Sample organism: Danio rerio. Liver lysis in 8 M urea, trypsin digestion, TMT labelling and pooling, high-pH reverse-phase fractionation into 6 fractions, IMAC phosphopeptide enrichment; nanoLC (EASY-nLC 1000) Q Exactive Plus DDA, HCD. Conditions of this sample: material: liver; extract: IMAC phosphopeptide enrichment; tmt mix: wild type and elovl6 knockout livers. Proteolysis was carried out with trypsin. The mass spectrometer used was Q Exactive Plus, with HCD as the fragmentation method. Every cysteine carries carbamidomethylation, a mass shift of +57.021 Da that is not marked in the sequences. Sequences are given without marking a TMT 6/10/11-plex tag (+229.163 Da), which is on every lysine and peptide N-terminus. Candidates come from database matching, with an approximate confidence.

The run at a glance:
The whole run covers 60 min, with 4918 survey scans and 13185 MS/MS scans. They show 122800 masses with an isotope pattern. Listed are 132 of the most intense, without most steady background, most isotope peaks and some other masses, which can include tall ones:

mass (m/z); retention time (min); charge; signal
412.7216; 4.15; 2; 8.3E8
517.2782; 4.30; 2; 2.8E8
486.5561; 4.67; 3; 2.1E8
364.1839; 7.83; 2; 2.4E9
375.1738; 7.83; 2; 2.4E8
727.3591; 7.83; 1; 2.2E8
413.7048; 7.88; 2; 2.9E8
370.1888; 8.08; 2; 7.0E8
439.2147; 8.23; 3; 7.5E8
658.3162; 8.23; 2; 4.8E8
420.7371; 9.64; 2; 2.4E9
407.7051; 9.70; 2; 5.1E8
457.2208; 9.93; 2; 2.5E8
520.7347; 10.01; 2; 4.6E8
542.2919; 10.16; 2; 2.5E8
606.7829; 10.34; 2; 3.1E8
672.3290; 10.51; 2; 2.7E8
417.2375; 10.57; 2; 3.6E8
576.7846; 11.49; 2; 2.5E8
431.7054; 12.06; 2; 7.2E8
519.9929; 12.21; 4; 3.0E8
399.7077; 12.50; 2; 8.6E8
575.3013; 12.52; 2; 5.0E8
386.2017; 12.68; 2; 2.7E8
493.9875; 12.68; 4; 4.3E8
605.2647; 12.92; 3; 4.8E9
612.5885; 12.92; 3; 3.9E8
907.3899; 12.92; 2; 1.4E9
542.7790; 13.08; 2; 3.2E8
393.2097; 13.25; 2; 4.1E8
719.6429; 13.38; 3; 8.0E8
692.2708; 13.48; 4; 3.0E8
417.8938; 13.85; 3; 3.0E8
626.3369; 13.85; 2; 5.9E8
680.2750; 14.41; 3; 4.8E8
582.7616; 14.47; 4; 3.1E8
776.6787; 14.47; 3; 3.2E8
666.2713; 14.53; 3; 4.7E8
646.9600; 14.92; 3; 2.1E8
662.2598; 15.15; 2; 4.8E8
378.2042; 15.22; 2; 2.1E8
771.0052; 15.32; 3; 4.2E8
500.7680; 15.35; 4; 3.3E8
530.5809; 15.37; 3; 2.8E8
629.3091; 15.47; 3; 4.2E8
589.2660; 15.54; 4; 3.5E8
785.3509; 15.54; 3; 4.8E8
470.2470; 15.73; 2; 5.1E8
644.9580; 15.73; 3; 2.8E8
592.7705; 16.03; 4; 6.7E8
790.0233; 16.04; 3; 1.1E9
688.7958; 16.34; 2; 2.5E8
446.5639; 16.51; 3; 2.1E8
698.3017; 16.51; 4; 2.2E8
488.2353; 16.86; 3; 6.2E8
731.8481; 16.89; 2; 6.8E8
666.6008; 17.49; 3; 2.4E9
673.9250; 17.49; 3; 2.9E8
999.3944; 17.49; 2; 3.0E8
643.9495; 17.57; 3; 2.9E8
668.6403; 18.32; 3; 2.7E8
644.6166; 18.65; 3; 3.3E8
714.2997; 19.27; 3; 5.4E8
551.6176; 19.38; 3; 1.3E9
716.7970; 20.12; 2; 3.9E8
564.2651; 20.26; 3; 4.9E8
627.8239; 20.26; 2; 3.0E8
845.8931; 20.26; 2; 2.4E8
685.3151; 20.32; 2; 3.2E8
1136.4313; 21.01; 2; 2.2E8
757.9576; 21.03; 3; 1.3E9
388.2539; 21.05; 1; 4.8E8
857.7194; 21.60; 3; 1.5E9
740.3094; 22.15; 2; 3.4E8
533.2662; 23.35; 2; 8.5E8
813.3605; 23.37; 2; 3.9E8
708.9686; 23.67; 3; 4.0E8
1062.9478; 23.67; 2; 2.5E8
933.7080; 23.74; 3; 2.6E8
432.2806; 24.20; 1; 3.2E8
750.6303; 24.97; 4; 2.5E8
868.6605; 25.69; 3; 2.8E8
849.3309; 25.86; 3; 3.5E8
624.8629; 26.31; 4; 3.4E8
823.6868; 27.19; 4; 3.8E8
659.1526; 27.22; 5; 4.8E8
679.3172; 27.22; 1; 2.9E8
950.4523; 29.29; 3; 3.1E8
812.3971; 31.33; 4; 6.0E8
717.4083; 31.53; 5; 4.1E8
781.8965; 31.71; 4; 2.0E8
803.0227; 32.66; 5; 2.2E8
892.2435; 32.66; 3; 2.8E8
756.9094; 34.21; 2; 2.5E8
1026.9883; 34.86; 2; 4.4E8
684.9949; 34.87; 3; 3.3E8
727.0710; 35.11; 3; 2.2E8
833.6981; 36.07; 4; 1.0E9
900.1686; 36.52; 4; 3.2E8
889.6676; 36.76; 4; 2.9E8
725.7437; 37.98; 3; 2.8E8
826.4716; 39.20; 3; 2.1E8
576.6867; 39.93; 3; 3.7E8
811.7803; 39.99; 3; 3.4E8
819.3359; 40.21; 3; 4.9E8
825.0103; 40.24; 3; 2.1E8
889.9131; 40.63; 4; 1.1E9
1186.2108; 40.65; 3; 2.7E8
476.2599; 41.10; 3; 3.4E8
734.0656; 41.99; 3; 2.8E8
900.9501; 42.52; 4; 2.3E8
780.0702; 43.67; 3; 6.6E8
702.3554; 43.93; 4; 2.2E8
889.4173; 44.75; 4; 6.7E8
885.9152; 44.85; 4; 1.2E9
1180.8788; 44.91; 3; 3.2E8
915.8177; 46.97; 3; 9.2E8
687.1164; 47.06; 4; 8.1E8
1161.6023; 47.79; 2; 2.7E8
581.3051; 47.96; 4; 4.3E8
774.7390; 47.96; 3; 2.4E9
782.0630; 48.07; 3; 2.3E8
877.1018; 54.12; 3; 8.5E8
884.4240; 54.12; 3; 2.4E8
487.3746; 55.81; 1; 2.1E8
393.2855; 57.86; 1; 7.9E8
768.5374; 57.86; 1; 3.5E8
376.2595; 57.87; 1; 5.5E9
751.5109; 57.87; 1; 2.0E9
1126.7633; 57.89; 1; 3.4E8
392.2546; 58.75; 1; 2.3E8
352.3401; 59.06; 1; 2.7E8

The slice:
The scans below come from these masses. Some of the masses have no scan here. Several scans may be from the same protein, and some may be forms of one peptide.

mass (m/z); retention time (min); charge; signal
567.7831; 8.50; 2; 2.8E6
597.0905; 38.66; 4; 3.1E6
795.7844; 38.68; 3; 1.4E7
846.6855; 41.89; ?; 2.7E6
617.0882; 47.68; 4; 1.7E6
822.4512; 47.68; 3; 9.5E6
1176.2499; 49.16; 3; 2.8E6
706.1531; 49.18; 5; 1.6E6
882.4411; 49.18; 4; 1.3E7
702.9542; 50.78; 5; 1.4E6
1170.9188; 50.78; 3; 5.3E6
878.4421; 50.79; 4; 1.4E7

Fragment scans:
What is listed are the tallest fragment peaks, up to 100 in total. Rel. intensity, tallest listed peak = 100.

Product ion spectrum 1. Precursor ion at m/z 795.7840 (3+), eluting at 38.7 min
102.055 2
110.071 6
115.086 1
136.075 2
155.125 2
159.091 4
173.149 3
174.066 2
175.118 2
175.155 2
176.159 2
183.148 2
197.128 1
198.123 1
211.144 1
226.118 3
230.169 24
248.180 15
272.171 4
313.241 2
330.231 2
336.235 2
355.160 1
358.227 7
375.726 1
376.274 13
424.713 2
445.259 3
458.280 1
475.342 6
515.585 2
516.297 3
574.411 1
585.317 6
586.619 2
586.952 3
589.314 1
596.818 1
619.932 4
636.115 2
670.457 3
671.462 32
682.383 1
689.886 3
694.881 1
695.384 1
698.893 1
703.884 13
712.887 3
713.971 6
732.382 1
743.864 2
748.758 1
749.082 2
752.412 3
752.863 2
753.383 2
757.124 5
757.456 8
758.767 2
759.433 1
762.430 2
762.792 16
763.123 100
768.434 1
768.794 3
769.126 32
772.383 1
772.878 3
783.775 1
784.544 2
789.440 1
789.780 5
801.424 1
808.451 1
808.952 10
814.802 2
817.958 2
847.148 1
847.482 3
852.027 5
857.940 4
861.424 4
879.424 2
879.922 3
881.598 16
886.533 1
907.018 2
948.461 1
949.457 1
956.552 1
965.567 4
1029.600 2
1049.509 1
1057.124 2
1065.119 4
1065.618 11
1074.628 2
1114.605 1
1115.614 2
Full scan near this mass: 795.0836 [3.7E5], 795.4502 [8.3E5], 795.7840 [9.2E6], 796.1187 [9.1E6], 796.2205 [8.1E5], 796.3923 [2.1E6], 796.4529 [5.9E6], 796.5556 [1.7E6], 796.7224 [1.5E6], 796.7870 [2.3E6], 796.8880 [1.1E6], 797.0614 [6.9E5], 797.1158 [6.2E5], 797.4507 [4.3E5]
Proposed peptide: QSAS(ph)FESTKPIPVVK
Conf.: 99%
Matched peaks:
102.055  imm. E
183.148  int PI-CO
197.128  int PV
211.144  int PI
230.169  intact tag
330.231  a1
336.235  y4²⁺
358.227  b1
376.274  y1
445.259  b2
475.342  y2
516.297  b3
574.411  y3
585.317  b4-H3PO4
619.932  y7²⁺
670.457  y8²⁺
671.462  y4
703.884  b9-H3PO4²⁺
713.971  y9²⁺
732.382  b5-H3PO4
743.864  b9-H2O²⁺
752.412  b10-H3PO4²⁺
763.123  prec-H3PO4³⁺
784.544  y5
789.780  prec-H2O³⁺
808.952  b11-H3PO4²⁺
852.027  y11²⁺
857.940  b11²⁺
861.424  b6-H3PO4
881.598  y6
886.533  y12-H3PO4²⁺
907.018  b13-H3PO4²⁺
948.461  b7-H3PO4
949.457  b7-H3PO4 isotope
956.552  b14-H3PO4²⁺
965.567  y14-H3PO4²⁺
1049.509  b8-H3PO4

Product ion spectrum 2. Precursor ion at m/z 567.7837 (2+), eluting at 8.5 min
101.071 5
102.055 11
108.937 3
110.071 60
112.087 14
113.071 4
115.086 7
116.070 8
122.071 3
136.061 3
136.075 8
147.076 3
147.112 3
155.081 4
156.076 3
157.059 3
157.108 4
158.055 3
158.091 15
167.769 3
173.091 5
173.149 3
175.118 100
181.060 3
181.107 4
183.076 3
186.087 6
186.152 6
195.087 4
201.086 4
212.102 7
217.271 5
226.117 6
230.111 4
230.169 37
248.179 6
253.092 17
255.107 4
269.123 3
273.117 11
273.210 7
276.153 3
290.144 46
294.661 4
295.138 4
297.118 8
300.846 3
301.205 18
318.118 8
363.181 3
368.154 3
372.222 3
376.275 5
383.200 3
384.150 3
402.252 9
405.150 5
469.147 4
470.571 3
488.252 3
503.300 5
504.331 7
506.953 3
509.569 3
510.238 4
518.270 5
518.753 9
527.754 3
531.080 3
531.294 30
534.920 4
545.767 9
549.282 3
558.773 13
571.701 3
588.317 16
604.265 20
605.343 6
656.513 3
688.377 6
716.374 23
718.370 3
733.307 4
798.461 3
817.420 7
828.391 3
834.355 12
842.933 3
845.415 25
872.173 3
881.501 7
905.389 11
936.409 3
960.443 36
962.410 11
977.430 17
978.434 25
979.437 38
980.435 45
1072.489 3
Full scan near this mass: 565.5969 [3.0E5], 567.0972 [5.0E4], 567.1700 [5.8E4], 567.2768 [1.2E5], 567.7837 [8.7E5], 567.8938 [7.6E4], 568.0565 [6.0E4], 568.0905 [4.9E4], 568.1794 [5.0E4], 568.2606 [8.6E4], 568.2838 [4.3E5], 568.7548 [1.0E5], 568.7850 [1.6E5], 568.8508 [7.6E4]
Proposed peptide: ATEGQEDR
Conf.: 99%
Matched peaks:
101.071  imm. Q
102.055  imm. E
112.087  imm. R-NH3
157.108  y1-H2O
158.091  y1-NH3
175.118  y1
230.169  intact tag
273.117  y2-NH3
273.210  a1
290.144  y2
301.205  b1
402.252  b2
503.300  a3
531.294  b3
558.773  prec-H2O²⁺
588.317  b4
604.265  y5
688.377  a5
716.374  b5
733.307  y6
817.420  a6
828.391  b6-NH3
834.355  y7
845.415  b6
960.443  b7

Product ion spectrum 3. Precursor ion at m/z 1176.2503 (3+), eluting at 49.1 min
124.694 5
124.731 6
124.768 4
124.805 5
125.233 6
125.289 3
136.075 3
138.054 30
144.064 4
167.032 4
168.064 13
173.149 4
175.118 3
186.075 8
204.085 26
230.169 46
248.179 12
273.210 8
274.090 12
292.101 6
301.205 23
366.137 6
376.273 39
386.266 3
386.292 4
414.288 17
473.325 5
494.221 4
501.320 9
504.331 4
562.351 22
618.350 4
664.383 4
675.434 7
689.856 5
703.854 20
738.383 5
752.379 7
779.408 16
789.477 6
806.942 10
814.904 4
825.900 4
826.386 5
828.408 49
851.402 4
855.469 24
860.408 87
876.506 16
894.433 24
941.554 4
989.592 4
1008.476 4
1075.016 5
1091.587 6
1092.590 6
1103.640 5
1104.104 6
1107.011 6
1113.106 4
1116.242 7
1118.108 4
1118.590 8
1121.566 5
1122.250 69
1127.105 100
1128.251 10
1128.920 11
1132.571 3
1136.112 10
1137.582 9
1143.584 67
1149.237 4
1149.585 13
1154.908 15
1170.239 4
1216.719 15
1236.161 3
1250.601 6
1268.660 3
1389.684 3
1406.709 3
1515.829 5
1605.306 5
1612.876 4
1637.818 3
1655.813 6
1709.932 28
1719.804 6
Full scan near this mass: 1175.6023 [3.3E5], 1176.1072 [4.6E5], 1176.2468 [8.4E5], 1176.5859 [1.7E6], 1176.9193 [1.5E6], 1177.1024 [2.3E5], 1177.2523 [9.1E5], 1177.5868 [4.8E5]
Proposed peptide: ALSYDDNLERPM(ox)S(ph)PPPSDINISNLWK
Conf.: 99%
Matched peaks:
136.075  imm. Y
230.169  intact tag
273.210  a1
301.205  b1
376.273  y1
386.292  a2
414.288  b2
473.325  a3
494.221  int PPPSD
501.320  b3
562.351  y2
664.383  b4
675.434  y3
703.854  b10²⁺
752.379  b11²⁺
779.408  b5
789.477  y4
806.942  y12²⁺
825.900  b12²⁺
855.469  y13²⁺
860.408  b13-H3PO4²⁺
876.506  y5
894.433  b6
989.592  y6
1008.476  b7
1103.640  y7
1107.011  b18-H3PO4²⁺
1121.566  b8
1143.584  prec-H3PO4³⁺
1154.908  prec-CH4SO³⁺
1170.239  prec-H2O³⁺
1216.719  y8
1250.601  b9
1389.684  b10-NH3
1406.709  b10
1515.829  y11
1612.876  y12
1709.932  y13
1719.804  b13-H3PO4

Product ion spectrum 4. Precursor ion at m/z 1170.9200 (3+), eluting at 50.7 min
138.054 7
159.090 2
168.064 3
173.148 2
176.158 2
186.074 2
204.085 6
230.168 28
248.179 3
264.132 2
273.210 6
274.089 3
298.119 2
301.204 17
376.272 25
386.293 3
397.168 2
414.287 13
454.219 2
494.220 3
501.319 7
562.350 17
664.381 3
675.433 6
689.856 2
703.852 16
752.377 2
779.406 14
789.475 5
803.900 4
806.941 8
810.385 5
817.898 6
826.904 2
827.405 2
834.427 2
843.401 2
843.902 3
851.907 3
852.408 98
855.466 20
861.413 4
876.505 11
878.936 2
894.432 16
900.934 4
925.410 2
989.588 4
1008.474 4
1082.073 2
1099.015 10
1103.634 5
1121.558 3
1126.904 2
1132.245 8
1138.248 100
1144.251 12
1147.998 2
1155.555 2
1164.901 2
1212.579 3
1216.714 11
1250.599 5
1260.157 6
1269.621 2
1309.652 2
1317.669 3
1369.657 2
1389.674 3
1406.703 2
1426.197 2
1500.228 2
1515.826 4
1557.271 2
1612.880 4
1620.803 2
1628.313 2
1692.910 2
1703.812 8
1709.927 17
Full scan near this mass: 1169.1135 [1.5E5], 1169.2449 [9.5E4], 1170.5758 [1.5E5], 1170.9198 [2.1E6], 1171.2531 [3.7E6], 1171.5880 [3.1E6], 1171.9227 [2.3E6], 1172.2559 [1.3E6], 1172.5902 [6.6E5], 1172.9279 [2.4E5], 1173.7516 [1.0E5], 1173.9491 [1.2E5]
Relative to scan 3, this peptide measures about 15.99 Da lighter. Shared peaks include scan 3's y6, y7, y8, y11, y12, y12²⁺, y13 and y13²⁺. Shifted by that mass, divided by the ion's charge: that scan's b12²⁺ to 817.898.
Proposed peptide: ALSYDDNLERPMS(ph)PPPSDINISNLWK
Conf.: 99%
Matched peaks:
159.090  imm. W
230.168  intact tag
273.210  a1
301.204  b1
376.272  y1
386.293  a2
397.168  int PPSD
414.287  b2
494.220  int PPPSD
501.319  b3
562.350  y2
664.381  b4
675.433  y3
703.852  b10²⁺
752.377  b11²⁺
779.406  b5
789.475  y4
806.941  y12²⁺
817.898  b12²⁺
852.408  b13-H3PO4²⁺
855.466  y13²⁺
876.505  y5
894.432  b6
900.934  b14-H3PO4²⁺
989.588  y6
1008.474  b7
1082.073  y17-H3PO4²⁺
1099.015  b18-H3PO4²⁺
1103.634  y7
1121.558  b8
1138.248  prec-H3PO4³⁺
1147.998  b18²⁺
1155.555  b19-H3PO4²⁺
1164.901  prec-H2O³⁺
1212.579  b20-H3PO4²⁺
1216.714  y8
1250.599  b9
1260.157  y20-H3PO4²⁺
1317.669  y21-H3PO4²⁺
1369.657  b23-H3PO4²⁺
1389.674  b10-NH3
1406.703  b10
1426.197  b24-H3PO4²⁺
1500.228  y24-H3PO4²⁺
1515.826  y11
1612.880  y12
1692.910  y13-NH3
1703.812  b13-H3PO4
1709.927  y13

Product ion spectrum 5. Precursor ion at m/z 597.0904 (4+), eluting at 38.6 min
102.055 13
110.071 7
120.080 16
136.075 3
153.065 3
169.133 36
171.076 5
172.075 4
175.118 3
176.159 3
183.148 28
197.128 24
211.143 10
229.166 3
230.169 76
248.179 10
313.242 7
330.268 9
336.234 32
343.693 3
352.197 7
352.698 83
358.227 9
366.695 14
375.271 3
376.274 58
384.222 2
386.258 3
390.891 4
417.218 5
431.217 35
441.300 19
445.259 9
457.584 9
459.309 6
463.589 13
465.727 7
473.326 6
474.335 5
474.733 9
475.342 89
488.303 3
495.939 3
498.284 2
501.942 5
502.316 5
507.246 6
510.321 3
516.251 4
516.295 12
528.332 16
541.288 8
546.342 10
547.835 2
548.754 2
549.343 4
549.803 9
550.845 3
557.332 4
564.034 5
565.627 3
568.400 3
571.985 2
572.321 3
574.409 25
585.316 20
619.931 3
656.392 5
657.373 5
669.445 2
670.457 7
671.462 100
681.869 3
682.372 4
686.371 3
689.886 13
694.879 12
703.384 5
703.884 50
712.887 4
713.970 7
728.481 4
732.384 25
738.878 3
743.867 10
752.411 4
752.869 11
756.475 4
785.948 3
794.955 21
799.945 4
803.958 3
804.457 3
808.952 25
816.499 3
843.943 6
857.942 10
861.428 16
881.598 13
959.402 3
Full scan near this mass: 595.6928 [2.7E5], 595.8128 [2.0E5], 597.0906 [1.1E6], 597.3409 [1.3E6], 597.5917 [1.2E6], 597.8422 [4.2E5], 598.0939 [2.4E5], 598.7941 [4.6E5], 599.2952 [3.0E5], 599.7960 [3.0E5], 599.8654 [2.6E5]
The same neutral mass as scan 1, at another charge and at about the same time. Recurring here: scan 1's y2, y3, y4, y4²⁺, y6, y7²⁺, y8²⁺ and y9²⁺.
Proposed peptide: QSAS(ph)FESTKPIPVVK
Conf.: 99%
Matched peaks:
102.055  imm. E
120.080  imm. F
169.133  int PV-CO
183.148  int PI-CO
197.128  int PV
211.143  int PI
230.169  intact tag
336.234  y4²⁺
358.227  b1
376.274  y1
441.300  y6²⁺
445.259  b2
459.309  int TK
475.342  y2
488.303  a3
498.284  b3-H2O
516.295  b3
528.332  int STK-H2O
546.342  int STK
568.400  int KPI
574.409  y3
585.316  b4-H3PO4
619.931  y7²⁺
669.445  int TKPI
670.457  y8²⁺
671.462  y4
703.884  b9-H3PO4²⁺
713.970  y9²⁺
732.384  b5-H3PO4
743.867  b9-H2O²⁺
752.411  b10-H3PO4²⁺
752.869  b9²⁺
808.952  b11-H3PO4²⁺
857.942  b11²⁺
861.428  b6-H3PO4
881.598  y6
959.402  b6

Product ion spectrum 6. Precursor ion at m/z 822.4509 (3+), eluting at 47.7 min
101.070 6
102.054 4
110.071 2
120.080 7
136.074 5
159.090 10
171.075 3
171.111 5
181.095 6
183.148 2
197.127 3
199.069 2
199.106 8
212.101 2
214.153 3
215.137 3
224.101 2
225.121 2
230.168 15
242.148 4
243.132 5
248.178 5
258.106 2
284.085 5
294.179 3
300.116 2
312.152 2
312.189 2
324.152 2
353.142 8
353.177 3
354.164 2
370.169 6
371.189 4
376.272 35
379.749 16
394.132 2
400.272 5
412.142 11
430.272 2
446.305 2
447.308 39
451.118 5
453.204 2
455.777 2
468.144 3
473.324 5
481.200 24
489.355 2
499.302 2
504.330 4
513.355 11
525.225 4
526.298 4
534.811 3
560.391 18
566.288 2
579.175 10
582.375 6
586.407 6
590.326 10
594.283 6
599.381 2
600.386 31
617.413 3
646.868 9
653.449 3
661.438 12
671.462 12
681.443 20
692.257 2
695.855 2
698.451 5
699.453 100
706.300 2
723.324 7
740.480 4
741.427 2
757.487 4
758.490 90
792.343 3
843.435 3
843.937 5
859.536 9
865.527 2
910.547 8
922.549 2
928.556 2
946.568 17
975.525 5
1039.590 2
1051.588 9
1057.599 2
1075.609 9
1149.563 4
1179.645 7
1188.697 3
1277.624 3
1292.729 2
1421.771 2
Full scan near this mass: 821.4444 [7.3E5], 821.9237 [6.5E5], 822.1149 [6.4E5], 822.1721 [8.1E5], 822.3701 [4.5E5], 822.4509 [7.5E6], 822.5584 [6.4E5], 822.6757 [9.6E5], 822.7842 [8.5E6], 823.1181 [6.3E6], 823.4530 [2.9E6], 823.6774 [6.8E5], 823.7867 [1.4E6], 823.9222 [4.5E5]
Proposed peptide: GLLSVPS(ph)GEQLESTPTLAK
Conf.: 99%
Matched peaks:
101.070  imm. Q
102.054  imm. E
171.111  int TP-CO
181.095  int TP-H2O
197.127  int VP
199.106  int TP
214.153  int QL-CO
215.137  int TL
225.121  int LE-H2O
230.168  intact tag
242.148  int QL
243.132  int LE
258.106  int EQ
294.179  int PTL-H2O
312.189  int PTL
353.177  int EQL-H2O
371.189  int EQL
376.272  y1
379.749  y5²⁺
400.272  b2
430.272  y6²⁺
447.308  y2
451.118  int PS(ph)GE
513.355  b3
560.391  y3
579.175  int PS(ph)GEQ
582.375  b4-H2O
600.386  b4
661.438  y4
671.462  a5
681.443  b5-H2O
692.257  int PS(ph)GEQL
699.453  b5
740.480  y5-H2O
758.490  y5
859.536  y6
865.527  b7-H3PO4
922.549  b8-H3PO4
928.556  y7-H2O
946.568  y7
1051.588  b9-H3PO4
1057.599  y8-H2O
1075.609  y8
1149.563  b9
1179.645  b10-H3PO4
1188.697  y9
1277.624  b10
1292.729  b11-H3PO4
1421.771  b12-H3PO4

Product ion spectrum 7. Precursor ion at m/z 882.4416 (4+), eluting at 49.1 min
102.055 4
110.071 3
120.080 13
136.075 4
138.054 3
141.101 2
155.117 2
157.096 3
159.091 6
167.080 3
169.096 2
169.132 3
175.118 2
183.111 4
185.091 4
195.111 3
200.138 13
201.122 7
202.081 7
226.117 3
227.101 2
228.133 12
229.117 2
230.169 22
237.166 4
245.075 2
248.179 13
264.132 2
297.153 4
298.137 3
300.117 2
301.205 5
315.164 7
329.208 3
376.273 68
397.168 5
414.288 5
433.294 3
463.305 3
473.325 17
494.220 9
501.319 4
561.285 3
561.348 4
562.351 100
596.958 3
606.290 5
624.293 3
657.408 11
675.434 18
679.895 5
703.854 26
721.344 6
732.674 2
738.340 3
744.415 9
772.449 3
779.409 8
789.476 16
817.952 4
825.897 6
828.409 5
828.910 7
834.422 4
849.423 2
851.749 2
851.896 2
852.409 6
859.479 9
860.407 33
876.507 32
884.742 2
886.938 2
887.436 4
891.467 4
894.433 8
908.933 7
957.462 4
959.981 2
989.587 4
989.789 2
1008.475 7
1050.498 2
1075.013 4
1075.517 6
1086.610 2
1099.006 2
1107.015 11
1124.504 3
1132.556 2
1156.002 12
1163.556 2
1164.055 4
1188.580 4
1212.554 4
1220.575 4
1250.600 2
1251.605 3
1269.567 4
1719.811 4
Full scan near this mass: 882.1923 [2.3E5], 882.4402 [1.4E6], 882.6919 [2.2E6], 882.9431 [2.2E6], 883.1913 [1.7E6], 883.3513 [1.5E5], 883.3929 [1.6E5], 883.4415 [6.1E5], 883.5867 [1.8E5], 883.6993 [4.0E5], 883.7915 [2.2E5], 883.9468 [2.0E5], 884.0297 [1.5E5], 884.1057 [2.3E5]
Same neutral mass as scan 3, at another charge and at about the same time. Shared peaks include that scan's b10²⁺, b12²⁺, y1, y2, y3, y4, y5 and y6.
Proposed peptide: ALSYDDNLERPM(ox)S(ph)PPPSDINISNLWK
Conf.: 99%
Matched peaks:
102.055  imm. E
136.075  imm. Y
157.096  int PS-CO
159.091  imm. W
167.080  int PS-H2O
183.111  int LS-H2O
185.091  int PS
195.111  int PP
200.138  int NL-CO
201.122  int LS
202.081  int SN
228.133  int NL
229.117  int DI
230.169  intact tag
297.153  int NIS-H2O
300.117  int PSD
301.205  b1
315.164  int NIS
376.273  y1
397.168  int PPSD
414.288  b2
473.325  a3
494.220  int PPPSD
501.319  b3
562.351  y2
624.293  int PPSDIN
675.434  y3
703.854  b10²⁺
772.449  y4-NH3
779.409  b5
789.476  y4
825.897  b12²⁺
859.479  y5-NH3
860.407  b13-H3PO4²⁺
876.507  y5
894.433  b6
908.933  b14-H3PO4²⁺
957.462  b15-H3PO4²⁺
989.587  y6
1008.475  b7
1086.610  y7-NH3
1107.015  b18-H3PO4²⁺
1156.002  b18²⁺
1163.556  b19-H3PO4²⁺
1164.055  b19-H3PO4²⁺ isotope
1212.554  b19²⁺
1220.575  b20-H3PO4²⁺
1250.600  b9
1251.605  y19-NH3²⁺
1269.567  b20²⁺
1719.811  b13-H3PO4

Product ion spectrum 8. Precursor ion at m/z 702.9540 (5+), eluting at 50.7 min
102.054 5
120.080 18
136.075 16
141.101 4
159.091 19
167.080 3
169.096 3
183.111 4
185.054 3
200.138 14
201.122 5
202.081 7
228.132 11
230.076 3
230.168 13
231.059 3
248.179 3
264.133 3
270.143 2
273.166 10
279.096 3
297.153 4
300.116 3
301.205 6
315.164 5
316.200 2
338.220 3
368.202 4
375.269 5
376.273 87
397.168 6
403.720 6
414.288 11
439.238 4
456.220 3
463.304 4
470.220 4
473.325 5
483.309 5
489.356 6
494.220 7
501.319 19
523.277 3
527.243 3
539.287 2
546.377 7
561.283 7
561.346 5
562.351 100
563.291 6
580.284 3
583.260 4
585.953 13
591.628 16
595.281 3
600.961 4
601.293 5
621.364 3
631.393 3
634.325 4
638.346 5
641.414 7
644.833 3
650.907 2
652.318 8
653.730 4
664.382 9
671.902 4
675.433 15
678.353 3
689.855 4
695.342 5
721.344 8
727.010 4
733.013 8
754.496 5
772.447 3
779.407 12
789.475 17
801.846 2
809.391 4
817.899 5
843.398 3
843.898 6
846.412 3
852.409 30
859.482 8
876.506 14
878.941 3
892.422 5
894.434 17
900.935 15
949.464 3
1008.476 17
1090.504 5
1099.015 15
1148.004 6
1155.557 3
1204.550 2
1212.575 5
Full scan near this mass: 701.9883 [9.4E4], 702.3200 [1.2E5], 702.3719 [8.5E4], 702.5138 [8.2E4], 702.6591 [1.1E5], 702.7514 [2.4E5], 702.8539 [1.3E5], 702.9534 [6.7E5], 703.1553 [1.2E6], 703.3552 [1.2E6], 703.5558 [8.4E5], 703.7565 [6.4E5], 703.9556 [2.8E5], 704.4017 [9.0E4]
The same neutral mass as scan 4, in a different charge state and at about the same time. Shared peaks include scan 4's b7, b12²⁺, b18²⁺, y1, y2, y3, y4 and y5.
Proposed peptide: ALSYDDNLERPMS(ph)PPPSDINISNLWK
Conf.: 99%
Matched peaks:
102.054  imm. E
136.075  imm. Y
159.091  imm. W
183.111  int LS-H2O
200.138  int NL-CO
201.122  int LS
202.081  int SN
228.132  int NL
230.076  int DN
230.168  intact tag
231.059  int DD
273.166  y2-NH3²⁺
279.096  int YD
297.153  int NIS-H2O
300.116  int PSD
301.205  b1
315.164  int NIS
338.220  y3²⁺
376.273  y1
397.168  int PPSD
414.288  b2
473.325  a3
483.309  b3-H2O
494.220  int PPPSD
501.319  b3
527.243  int PSDIN
562.351  y2
664.382  b4
675.433  y3
695.342  b10-NH3²⁺
772.447  y4-NH3
779.407  b5
789.475  y4
809.391  b12-NH3²⁺
817.899  b12²⁺
852.409  b13-H3PO4²⁺
859.482  y5-NH3
876.506  y5
894.434  b6
900.935  b14-H3PO4²⁺
949.464  b15-H3PO4²⁺
1008.476  b7
1099.015  b18-H3PO4²⁺
1148.004  b18²⁺
1155.557  b19-H3PO4²⁺
1204.550  b19²⁺
1212.575  b20-H3PO4²⁺

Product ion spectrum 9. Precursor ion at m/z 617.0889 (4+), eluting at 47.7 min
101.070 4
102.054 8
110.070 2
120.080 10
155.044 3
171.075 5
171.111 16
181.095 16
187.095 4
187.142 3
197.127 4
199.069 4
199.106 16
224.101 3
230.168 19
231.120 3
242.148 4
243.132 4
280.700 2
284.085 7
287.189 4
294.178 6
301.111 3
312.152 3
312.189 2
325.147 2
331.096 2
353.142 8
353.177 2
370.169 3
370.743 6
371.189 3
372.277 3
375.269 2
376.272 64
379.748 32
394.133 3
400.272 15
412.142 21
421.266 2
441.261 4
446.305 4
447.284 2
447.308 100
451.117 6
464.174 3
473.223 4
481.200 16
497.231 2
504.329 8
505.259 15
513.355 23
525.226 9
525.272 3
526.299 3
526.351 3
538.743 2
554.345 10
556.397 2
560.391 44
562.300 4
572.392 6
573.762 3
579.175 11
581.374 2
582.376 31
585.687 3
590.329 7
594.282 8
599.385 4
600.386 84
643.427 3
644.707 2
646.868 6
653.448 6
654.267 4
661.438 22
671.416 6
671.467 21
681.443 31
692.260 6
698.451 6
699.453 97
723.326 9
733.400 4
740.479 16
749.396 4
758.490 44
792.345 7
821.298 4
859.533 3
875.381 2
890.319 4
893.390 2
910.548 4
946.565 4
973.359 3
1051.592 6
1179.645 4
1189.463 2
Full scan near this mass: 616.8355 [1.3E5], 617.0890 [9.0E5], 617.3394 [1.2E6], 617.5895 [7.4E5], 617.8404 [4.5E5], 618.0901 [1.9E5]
Same neutral mass as scan 6, at another charge and at about the same time. Recurring here: that scan's y1, y2, y3, y4, y5, y5²⁺, y6 and y7.
Proposed peptide: GLLSVPS(ph)GEQLESTPTLAK
Conf.: 99%
Matched peaks:
101.070  imm. Q
102.054  imm. E
171.111  int TP-CO
181.095  int TP-H2O
197.127  int VP
199.106  int TP
230.168  intact tag
242.148  int QL
243.132  int LE
280.700  y3²⁺
287.189  b1
294.178  int PTL-H2O
312.189  int PTL
353.177  int EQL-H2O
370.743  y5-H2O²⁺
371.189  int EQL
372.277  a2
376.272  y1
379.748  y5²⁺
400.272  b2
421.266  y6-H2O²⁺
447.308  y2
451.117  int PS(ph)GE
513.355  b3
560.391  y3
572.392  a4
579.175  int PS(ph)GEQ
582.376  b4-H2O
600.386  b4
643.427  y4-H2O
661.438  y4
681.443  b5-H2O
692.260  int PS(ph)GEQL
699.453  b5
740.479  y5-H2O
758.490  y5
859.533  y6
946.565  y7
1051.592  b9-H3PO4
1179.645  b10-H3PO4

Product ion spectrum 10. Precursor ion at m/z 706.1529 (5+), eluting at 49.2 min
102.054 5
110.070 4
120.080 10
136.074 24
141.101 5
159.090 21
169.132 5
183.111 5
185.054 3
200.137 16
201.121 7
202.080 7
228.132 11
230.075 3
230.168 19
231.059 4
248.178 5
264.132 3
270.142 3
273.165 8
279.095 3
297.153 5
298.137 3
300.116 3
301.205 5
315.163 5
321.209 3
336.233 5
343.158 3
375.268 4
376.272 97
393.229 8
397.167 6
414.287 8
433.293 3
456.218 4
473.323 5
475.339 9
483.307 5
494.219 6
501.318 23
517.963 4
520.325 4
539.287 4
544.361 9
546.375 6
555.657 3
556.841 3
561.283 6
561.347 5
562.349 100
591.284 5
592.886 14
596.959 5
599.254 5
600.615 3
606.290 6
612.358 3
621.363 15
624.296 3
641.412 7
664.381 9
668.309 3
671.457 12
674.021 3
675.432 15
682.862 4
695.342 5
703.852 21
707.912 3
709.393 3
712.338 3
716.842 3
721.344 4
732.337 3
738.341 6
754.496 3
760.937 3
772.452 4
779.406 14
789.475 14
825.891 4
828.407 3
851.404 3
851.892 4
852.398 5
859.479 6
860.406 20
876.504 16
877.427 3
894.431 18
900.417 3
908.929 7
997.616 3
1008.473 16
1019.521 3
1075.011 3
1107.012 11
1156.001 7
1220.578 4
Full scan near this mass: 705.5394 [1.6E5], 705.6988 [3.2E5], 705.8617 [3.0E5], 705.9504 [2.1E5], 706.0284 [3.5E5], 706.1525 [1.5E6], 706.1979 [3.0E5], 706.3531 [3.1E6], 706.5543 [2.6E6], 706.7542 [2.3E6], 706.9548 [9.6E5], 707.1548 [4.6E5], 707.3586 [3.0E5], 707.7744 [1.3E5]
Same neutral mass as scan 3, in a different charge state and at about the same time. Shared peaks include scan 3's b7, b10²⁺, b12²⁺, y1, y2, y3, y4 and y5.
Proposed peptide: ALSYDDNLERPM(ox)S(ph)PPPSDINISNLWK
Conf.: 99%
Matched peaks:
102.054  imm. E
136.074  imm. Y
159.090  imm. W
183.111  int LS-H2O
200.137  int NL-CO
201.121  int LS
202.080  int SN
228.132  int NL
230.075  int DN
230.168  intact tag
231.059  int DD
273.165  y2-NH3²⁺
279.095  int YD
297.153  int NIS-H2O
300.116  int PSD
301.205  b1
315.163  int NIS
343.158  int DNL
376.272  y1
397.167  int PPSD
414.287  b2
473.323  a3
483.307  b3-H2O
494.219  int PPPSD
501.318  b3
562.349  y2
624.296  int PPSDIN
664.381  b4
675.432  y3
695.342  b10-NH3²⁺
703.852  b10²⁺
772.452  y4-NH3
779.406  b5
789.475  y4
825.891  b12²⁺
859.479  y5-NH3
860.406  b13-H3PO4²⁺
876.504  y5
894.431  b6
908.929  b14-H3PO4²⁺
1008.473  b7
1107.012  b18-H3PO4²⁺
1156.001  b18²⁺
1220.578  b20-H3PO4²⁺

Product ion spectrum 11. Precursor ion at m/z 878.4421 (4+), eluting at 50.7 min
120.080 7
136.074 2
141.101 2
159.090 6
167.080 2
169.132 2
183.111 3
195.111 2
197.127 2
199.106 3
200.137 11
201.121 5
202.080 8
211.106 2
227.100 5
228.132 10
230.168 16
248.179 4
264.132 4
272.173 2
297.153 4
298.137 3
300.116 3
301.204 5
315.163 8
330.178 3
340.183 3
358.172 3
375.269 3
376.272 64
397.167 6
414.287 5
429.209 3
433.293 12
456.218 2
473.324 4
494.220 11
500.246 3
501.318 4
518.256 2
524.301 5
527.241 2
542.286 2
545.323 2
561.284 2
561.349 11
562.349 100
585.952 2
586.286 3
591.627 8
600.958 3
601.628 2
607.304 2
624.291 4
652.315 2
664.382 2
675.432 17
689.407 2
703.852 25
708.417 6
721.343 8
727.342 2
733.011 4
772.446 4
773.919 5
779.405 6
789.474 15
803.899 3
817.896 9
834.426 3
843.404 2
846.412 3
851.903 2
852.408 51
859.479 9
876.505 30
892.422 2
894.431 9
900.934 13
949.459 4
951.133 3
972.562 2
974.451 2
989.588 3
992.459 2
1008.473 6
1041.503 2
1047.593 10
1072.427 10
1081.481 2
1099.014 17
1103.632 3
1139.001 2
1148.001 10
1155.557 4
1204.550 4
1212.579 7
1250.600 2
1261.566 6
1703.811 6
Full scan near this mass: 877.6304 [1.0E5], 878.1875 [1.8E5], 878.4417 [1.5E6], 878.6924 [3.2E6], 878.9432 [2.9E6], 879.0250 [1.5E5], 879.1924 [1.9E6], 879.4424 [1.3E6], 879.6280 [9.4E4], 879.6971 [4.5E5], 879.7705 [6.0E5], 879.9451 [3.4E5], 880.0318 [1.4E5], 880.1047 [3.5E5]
The same neutral mass as scan 4, at another charge and at about the same time. Shared peaks include that scan's b18²⁺, y1, y2, y3, y4, y5, y6 and y7.
Proposed peptide: ALSYDDNLERPMS(ph)PPPSDINISNLWK
Conf.: 99%
Matched peaks:
136.074  imm. Y
159.090  imm. W
183.111  int LS-H2O
195.111  int PP
200.137  int NL-CO
201.121  int LS
202.080  int SN
228.132  int NL
230.168  intact tag
297.153  int NIS-H2O
300.116  int PSD
301.204  b1
315.163  int NIS
376.272  y1
397.167  int PPSD
414.287  b2
473.324  a3
494.220  int PPPSD
501.318  b3
527.241  int PSDIN
545.323  y2-NH3
562.349  y2
607.304  int PPPSDI
624.291  int PPSDIN
664.382  b4
675.432  y3
703.852  b10²⁺
772.446  y4-NH3
779.405  b5
789.474  y4
817.896  b12²⁺
852.408  b13-H3PO4²⁺
859.479  y5-NH3
876.505  y5
894.431  b6
900.934  b14-H3PO4²⁺
949.459  b15-H3PO4²⁺
972.562  y6-NH3
989.588  y6
1008.473  b7
1041.503  b17-H3PO4²⁺
1081.481  b17-H2O²⁺
1099.014  b18-H3PO4²⁺
1103.632  y7
1139.001  b18-H2O²⁺
1148.001  b18²⁺
1155.557  b19-H3PO4²⁺
1204.550  b19²⁺
1212.579  b20-H3PO4²⁺
1250.600  b9
1261.566  b20²⁺
1703.811  b13-H3PO4

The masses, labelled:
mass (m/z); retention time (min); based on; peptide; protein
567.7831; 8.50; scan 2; ATEGQEDR; akap1b
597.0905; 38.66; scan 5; QSAS(ph)FESTKPIPVVK; p33monox
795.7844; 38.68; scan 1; QSAS(ph)FESTKPIPVVK; p33monox
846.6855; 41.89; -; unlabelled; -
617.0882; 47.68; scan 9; GLLSVPS(ph)GEQLESTPTLAK; akap1b
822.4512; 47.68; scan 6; GLLSVPS(ph)GEQLESTPTLAK; akap1b
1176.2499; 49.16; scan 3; ALSYDDNLERPM(ox)S(ph)PPPSDINISNLWK; p33monox
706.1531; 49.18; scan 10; ALSYDDNLERPM(ox)S(ph)PPPSDINISNLWK; p33monox
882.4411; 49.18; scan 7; ALSYDDNLERPM(ox)S(ph)PPPSDINISNLWK; p33monox
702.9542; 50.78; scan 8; ALSYDDNLERPMS(ph)PPPSDINISNLWK; p33monox
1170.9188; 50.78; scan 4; ALSYDDNLERPMS(ph)PPPSDINISNLWK; p33monox
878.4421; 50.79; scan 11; ALSYDDNLERPMS(ph)PPPSDINISNLWK; p33monox

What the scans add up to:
- Scans 1, 3, 4, 5, 7, 8, 10 and 11: 2 peptides of Putative monooxygenase p33MONOX (p33monox, A4QNZ7). These scans cover residues 35-60 and 84-98 of its 317 residues.
- Scans 2, 6 and 9: 2 peptides of A kinase (PRKA) anchor protein 1b isoform X1 (akap1b, A0AC58HB09). These scans cover residues 383-401 and 453-460 of its 886 residues.